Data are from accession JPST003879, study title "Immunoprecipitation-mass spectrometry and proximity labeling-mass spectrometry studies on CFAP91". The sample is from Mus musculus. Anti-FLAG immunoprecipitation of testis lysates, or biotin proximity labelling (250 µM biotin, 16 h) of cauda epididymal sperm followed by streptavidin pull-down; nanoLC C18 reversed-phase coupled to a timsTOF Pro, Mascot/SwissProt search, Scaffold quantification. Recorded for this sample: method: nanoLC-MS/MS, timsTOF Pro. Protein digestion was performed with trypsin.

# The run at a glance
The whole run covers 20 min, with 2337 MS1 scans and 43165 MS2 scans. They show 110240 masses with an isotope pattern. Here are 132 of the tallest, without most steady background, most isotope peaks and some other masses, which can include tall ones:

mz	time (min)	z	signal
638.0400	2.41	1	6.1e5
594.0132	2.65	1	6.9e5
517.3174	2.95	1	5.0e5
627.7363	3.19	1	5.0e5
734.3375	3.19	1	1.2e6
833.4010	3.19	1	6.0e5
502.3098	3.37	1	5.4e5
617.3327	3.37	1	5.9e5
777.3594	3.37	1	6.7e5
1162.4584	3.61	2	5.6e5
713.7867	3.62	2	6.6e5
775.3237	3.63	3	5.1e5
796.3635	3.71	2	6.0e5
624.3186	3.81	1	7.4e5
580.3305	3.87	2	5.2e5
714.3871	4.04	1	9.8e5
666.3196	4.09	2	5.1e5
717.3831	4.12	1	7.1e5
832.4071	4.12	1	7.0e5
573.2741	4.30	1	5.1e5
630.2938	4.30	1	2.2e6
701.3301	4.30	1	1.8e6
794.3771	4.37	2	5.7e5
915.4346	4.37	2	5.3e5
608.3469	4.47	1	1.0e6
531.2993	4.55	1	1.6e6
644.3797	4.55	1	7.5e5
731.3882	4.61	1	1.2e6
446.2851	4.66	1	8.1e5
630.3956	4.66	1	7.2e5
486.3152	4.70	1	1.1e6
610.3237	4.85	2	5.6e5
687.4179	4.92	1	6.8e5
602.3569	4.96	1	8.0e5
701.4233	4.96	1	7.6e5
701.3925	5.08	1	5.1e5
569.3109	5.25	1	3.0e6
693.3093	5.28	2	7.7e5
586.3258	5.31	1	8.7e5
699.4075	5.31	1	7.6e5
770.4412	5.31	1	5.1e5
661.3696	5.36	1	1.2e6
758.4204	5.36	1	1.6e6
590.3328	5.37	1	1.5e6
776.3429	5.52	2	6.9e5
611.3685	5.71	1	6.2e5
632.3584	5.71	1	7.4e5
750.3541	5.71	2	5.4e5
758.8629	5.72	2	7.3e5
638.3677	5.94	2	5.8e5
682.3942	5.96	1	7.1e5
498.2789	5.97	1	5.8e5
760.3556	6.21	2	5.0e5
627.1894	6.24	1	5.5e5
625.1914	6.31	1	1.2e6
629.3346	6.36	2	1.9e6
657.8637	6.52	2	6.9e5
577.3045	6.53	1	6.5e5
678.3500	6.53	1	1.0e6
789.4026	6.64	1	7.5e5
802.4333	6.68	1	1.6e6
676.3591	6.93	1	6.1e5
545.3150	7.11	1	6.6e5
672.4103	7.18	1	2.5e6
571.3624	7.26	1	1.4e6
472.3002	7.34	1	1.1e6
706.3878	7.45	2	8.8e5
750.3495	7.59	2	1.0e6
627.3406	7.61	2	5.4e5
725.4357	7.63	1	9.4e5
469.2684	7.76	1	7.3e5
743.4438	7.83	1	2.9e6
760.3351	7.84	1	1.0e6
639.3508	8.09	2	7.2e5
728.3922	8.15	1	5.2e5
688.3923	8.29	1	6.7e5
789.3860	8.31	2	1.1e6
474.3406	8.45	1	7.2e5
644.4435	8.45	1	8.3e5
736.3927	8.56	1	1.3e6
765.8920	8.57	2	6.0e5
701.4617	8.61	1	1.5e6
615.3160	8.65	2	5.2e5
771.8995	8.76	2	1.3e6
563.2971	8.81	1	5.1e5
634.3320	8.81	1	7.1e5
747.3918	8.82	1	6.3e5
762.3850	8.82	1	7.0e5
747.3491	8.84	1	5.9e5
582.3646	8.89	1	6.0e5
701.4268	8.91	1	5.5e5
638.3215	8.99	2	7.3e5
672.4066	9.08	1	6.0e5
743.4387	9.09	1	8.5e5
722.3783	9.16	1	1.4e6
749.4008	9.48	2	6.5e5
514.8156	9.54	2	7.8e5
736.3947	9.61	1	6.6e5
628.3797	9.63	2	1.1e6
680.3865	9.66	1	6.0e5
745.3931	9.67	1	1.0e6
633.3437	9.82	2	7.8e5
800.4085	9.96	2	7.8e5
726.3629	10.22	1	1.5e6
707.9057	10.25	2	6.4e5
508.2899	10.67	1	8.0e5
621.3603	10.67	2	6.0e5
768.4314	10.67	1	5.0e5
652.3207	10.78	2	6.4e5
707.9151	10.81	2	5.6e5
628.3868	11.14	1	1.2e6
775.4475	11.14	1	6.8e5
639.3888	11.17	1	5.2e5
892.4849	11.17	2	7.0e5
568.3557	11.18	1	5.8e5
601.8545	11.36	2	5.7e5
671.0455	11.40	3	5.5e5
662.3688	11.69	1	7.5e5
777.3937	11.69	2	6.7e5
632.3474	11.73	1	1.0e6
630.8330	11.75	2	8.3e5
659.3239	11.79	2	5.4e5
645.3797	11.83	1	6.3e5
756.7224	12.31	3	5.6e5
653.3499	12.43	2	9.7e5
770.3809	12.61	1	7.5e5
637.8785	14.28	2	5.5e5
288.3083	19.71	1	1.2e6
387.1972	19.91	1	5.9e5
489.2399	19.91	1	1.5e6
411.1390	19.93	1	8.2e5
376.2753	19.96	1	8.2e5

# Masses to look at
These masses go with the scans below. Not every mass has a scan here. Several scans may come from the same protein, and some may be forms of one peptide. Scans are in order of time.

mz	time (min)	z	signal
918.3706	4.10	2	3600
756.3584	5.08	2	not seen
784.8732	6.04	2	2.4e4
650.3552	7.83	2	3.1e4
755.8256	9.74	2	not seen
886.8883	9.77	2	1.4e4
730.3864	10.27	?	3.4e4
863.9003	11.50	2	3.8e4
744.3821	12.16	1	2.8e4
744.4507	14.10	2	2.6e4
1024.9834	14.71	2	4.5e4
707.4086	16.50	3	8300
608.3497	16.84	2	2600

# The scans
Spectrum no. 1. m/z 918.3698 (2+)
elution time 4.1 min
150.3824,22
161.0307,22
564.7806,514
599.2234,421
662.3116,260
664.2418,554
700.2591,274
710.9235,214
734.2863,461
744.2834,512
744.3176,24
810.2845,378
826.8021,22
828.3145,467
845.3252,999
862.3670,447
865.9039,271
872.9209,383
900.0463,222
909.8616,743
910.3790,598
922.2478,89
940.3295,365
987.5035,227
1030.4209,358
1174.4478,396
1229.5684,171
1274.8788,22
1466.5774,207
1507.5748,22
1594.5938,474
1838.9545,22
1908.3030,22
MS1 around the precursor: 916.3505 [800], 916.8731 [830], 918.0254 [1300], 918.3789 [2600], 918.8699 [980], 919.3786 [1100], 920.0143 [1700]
Proposed peptide: QNQDEETEAEAEEADK
Chance of being right: 0.85
Competing matches: something else - 0.15
From: IQ domain-containing protein F3 (Iqcf3, Q9D498)
Assigned peaks: 662.31 (y6), 744.28 (b6), 828.31 (b7-NH3), 845.33 (b7), 862.37 (y8), 909.86 (prec-NH3^2+), 1174.45 (b10)

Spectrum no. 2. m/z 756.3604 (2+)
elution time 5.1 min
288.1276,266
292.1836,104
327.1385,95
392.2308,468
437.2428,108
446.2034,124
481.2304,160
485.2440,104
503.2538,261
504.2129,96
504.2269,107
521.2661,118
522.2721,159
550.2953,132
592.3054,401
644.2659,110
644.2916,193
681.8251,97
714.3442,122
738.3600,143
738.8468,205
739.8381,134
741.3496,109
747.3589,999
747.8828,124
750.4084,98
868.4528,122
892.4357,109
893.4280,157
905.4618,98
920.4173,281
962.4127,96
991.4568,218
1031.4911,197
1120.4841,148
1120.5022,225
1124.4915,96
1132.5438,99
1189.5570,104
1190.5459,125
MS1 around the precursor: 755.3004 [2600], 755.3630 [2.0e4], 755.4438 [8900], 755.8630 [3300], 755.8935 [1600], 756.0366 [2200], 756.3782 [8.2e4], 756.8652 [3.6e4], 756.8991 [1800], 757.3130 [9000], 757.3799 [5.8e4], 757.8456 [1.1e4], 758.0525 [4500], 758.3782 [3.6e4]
Proposed peptide: HGQGTYLYAETGSK
Chance of being right: 0.99
From: Radial spoke head 1 homolog (Rsph1, Q8VIG3)
Assigned peaks: 503.25 (y5-H2O), 504.23 (y5-NH3), 521.27 (y5), 592.31 (y6), 644.27 (b6), 747.36 (prec-H2O^2+), 868.45 (y8), 920.42 (b8), 991.46 (b9), 1031.49 (y9), 1120.50 (b10), 1132.54 (y10), 1189.56 (y11)

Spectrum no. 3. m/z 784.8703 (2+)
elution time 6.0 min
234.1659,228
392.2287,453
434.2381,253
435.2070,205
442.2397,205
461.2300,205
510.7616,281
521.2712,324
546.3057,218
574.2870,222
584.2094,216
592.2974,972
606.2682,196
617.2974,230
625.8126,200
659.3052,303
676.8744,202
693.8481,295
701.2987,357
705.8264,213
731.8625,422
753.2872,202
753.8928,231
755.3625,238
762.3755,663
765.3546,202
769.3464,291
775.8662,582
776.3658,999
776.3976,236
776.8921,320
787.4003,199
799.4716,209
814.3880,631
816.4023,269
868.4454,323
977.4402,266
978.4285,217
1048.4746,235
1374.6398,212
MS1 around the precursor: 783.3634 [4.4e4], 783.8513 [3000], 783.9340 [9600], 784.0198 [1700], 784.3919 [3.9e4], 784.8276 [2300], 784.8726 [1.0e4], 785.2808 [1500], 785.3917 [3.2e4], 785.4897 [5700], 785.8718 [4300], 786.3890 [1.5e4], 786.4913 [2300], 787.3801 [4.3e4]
Proposed peptide: H(cam)GQGTYLYAETGSK
Chance of being right: 0.20
Competing matches: (cam)-HGQGTYLYAETGSK - 0.15; something else - 0.65
From: Radial spoke head 1 homolog (Rsph1, Q8VIG3), if the peptide is right
Assigned peaks for the first candidate: 574.29 (y6-H2O), 592.30 (y6), 659.31 (b12-H2O^2+), 701.30 (b6), 755.36 (y7), 775.87 (prec-H2O^2+), 776.37 (prec-NH3^2+), 814.39 (b7), 868.45 (y8), 977.44 (b8), 1048.47 (b9), 1374.64 (y13)

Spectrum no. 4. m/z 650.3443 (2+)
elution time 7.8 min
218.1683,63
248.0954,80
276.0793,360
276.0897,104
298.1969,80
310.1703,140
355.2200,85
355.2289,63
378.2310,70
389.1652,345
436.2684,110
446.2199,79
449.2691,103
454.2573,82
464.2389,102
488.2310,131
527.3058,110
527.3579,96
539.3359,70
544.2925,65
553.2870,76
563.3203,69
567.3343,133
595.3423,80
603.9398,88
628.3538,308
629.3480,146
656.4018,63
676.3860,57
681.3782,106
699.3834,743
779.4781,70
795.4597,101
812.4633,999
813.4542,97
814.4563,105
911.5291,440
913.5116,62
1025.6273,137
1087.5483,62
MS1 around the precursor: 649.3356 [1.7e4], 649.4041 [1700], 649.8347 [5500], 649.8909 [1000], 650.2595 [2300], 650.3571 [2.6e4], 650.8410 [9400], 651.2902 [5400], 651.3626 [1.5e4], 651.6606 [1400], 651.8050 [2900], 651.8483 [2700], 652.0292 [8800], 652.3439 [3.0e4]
Proposed peptide: DC(cam)LVLATATHAK
Chance of being right: 0.90
From: Gem-associated protein 5 (Gemin5, Q8BX17)
Assigned peaks: 628.35 (y6), 681.38 (y7-H2O), 699.38 (y7), 812.46 (y8), 911.53 (y9)

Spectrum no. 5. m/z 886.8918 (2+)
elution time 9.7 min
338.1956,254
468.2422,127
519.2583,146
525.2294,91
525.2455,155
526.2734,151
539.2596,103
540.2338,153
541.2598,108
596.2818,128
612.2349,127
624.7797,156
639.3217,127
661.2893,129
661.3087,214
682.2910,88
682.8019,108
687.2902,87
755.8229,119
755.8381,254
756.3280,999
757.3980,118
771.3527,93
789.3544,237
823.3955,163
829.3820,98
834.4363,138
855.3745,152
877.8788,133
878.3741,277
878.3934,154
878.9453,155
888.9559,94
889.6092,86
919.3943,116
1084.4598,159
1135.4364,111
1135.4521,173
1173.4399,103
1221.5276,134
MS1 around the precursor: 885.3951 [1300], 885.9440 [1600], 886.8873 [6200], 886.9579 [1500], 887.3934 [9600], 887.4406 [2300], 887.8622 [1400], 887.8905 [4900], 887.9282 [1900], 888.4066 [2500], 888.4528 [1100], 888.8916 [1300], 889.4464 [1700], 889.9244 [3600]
Proposed peptide: YVFDIGC(cam)EQHGEYR
Chance of being right: 0.99
From: Radial spoke head 1 homolog (Rsph1, Q8VIG3)
Assigned peaks: 525.23 (b4), 624.78 (y10^2+), 661.31 (y5), 682.29 (y11^2+), 755.82 (y12^2+), 771.35 (y6-H2O), 789.35 (y6), 855.37 (b7), 877.88 (prec-H2O^2+), 878.37 (prec-NH3^2+), 1135.45 (y9)

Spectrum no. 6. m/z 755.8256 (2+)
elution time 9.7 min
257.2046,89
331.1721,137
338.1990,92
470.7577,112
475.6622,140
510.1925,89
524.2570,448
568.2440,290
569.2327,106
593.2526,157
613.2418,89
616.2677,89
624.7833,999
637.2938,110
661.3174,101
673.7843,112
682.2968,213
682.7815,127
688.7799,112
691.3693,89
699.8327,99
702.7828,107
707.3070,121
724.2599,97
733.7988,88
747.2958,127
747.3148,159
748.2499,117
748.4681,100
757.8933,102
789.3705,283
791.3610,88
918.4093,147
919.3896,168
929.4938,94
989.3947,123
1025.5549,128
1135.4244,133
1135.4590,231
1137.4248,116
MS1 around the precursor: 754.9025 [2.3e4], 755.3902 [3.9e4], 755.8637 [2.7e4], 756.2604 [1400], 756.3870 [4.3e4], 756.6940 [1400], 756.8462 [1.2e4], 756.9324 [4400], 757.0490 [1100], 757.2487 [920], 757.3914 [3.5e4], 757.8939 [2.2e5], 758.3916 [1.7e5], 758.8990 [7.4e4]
Against scan 5, this peptide measures about 262.13 Da lighter. The peaks in common include that scan's y5, y6, y9, y10^2+ and y11^2+. Shifted by that mass: scan 5's b7 to 593.25 (b5 here).
Proposed peptide: FDIGC(cam)EQHGEYR
Chance of being right: 0.99
From: Radial spoke head 1 homolog (Rsph1, Q8VIG3)
Assigned peaks: 524.26 (y4), 568.24 (y9^2+), 593.25 (b5), 616.27 (y10-NH3^2+), 624.78 (y10^2+), 661.32 (y5), 673.78 (y11-NH3^2+), 682.30 (y11^2+), 747.31 (prec-NH3^2+), 789.37 (y6), 918.41 (y7), 1135.46 (y9)

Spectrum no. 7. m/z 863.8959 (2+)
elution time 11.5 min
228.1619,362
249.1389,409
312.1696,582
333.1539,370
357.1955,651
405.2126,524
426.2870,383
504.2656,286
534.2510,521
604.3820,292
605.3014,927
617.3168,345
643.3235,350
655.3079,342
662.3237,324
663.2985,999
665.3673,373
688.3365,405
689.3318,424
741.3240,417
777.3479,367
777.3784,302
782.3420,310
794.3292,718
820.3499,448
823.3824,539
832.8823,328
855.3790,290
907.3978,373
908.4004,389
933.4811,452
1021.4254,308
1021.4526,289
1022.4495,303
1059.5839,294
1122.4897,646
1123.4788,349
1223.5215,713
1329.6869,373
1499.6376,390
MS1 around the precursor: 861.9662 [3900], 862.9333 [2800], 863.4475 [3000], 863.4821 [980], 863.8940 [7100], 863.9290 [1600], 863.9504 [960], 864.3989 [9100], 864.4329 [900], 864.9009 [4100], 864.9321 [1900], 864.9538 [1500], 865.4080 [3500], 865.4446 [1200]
Proposed peptide: (cam)-VAEFTTNLMEEEEK
Chance of being right: 0.30
Competing matches: something else - 0.70
From: Myosin-9 (Myh9, Q8VDD5), if the peptide is right
Assigned peaks: 534.25 (y4), 605.30 (b5), 688.34 (b6-H2O), 741.32 (y12-H2O^2+), 777.35 (y13-NH3^2+), 794.33 (y6), 855.38 (prec-NH3^2+), 907.40 (y7), 908.40 (y7 isotope), 933.48 (b8), 1021.45 (y8), 1022.45 (y8 isotope), 1122.49 (y9), 1499.64 (y12)

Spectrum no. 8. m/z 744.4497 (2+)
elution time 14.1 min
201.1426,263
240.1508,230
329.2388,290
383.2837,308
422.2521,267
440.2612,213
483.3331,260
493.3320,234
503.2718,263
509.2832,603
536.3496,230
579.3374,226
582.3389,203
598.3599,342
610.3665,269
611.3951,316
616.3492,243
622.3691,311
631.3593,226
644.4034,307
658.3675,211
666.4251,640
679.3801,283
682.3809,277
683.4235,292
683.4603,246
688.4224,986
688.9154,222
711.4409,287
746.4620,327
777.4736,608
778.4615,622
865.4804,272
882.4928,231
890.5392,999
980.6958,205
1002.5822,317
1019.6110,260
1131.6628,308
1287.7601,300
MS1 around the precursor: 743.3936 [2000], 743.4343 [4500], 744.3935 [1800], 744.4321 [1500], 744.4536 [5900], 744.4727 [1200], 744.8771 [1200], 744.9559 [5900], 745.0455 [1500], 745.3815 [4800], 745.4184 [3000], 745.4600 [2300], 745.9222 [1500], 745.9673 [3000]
Proposed peptide: ISGVLQLGNIAFKK
Chance of being right: 0.35
Competing matches: something else - 0.65
From: Myosin-9 (Myh9, Q8VDD5), if the peptide is right
Assigned peaks: 598.36 (b6), 644.40 (y12^2+), 711.44 (b7), 777.47 (y7), 865.48 (b9-NH3), 882.49 (b9), 890.54 (y8), 1287.76 (y12)

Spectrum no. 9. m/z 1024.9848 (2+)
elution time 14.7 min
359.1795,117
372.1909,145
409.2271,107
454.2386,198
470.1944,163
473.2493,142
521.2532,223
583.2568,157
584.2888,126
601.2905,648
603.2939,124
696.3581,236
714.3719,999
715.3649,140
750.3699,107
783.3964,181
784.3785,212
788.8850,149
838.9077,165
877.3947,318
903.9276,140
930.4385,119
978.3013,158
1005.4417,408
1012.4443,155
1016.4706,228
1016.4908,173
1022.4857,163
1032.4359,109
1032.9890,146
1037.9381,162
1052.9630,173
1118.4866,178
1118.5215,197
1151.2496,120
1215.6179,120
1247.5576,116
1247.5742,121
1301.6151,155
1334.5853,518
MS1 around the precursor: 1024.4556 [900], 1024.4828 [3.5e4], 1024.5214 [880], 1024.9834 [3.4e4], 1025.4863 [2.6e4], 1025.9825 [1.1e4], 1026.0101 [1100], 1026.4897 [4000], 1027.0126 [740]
Proposed peptide: ELETQISELQEDLESER at M+1
Chance of being right: 0.90
From: Myosin-9 (Myh9, Q8VDD5)
Assigned peaks: 601.29 (b5), 696.36 (b6-H2O), 714.37 (b6), 783.40 (b7-H2O), 784.38 (b7-NH3), 838.91 (y14^2+), 877.39 (y7), 930.44 (b8), 1005.44 (y8), 1118.52 (y9), 1247.57 (y10), 1334.59 (y11)

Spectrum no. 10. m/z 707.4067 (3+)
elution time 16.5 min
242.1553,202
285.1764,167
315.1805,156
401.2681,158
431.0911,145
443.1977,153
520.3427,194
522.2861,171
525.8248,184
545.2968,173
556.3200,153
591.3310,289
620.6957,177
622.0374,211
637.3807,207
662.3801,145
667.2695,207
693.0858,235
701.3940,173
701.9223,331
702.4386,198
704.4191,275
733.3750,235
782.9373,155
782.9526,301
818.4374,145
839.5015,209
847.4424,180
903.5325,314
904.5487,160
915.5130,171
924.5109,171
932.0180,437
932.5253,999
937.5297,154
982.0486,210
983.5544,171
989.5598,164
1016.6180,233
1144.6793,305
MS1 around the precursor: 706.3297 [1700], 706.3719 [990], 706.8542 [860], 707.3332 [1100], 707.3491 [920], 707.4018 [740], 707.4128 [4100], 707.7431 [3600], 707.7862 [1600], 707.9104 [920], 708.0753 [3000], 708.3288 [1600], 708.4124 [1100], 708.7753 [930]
Proposed peptide: (cam)-TVGQLYKEQLAKLMATLR
Chance of being right: 0.70
Competing matches: something else - 0.30
From: Myosin-9 (Myh9, Q8VDD5), if the peptide is right
Assigned peaks: 556.32 (b5), 591.33 (y5), 637.38 (y11^2+), 701.39 (prec-H2O^3+), 704.42 (y6), 782.95 (y13^2+), 839.50 (y14^2+), 903.53 (y8), 932.02 (y16^2+), 1016.62 (y9), 1144.68 (y10)

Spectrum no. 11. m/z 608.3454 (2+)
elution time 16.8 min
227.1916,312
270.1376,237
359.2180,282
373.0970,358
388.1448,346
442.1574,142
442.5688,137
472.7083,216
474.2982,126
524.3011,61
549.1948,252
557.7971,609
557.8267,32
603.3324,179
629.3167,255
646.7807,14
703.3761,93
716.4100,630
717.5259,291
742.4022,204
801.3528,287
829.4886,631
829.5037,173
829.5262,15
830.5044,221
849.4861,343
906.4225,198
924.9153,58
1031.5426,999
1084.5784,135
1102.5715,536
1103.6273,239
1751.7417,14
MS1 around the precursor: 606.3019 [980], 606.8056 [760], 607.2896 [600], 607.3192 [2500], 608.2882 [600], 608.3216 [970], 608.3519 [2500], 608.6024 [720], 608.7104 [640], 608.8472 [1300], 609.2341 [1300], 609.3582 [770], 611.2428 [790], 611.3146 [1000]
Proposed peptide: LASDLLEWIR
Chance of being right: 0.99
From: Alpha-actinin-4 (Actn4, P57780) (or a close relative)
Assigned peaks: 603.33 (y4), 716.41 (y5), 742.40 (b7), 829.49 (y6), 1031.54 (y8), 1084.58 (y9-H2O), 1102.57 (y9)

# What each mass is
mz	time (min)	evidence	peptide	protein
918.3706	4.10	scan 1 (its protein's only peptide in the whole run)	QNQDEETEAEAEEADK	Iqcf3 (rests on one peptide)
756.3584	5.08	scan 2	HGQGTYLYAETGSK	Rsph1
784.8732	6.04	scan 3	H(cam)GQGTYLYAETGSK (only a guess)	Rsph1, if the peptide is right
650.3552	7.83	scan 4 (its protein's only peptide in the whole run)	DC(cam)LVLATATHAK	Gemin5 (rests on one peptide)
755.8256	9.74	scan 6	FDIGC(cam)EQHGEYR	Rsph1
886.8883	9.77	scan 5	YVFDIGC(cam)EQHGEYR	Rsph1
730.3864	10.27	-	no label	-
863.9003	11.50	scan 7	(cam)-VAEFTTNLMEEEEK (only a guess)	Myh9, if the peptide is right
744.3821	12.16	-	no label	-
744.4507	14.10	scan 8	ISGVLQLGNIAFKK (only a guess)	Myh9, if the peptide is right
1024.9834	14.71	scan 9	ELETQISELQEDLESER at M+1	Myh9
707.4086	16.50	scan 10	(cam)-TVGQLYKEQLAKLMATLR (uncertain)	Myh9, if the peptide is right
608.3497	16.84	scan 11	LASDLLEWIR	Actn4 (or a close relative)

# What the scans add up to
- Scans 2, 5 and 6: 3 peptides of Radial spoke head 1 homolog (Rsph1, Q8VIG3). These scans cover residues 123-136 and 174-187 of its 301 residues. Scan 3 may belong here too.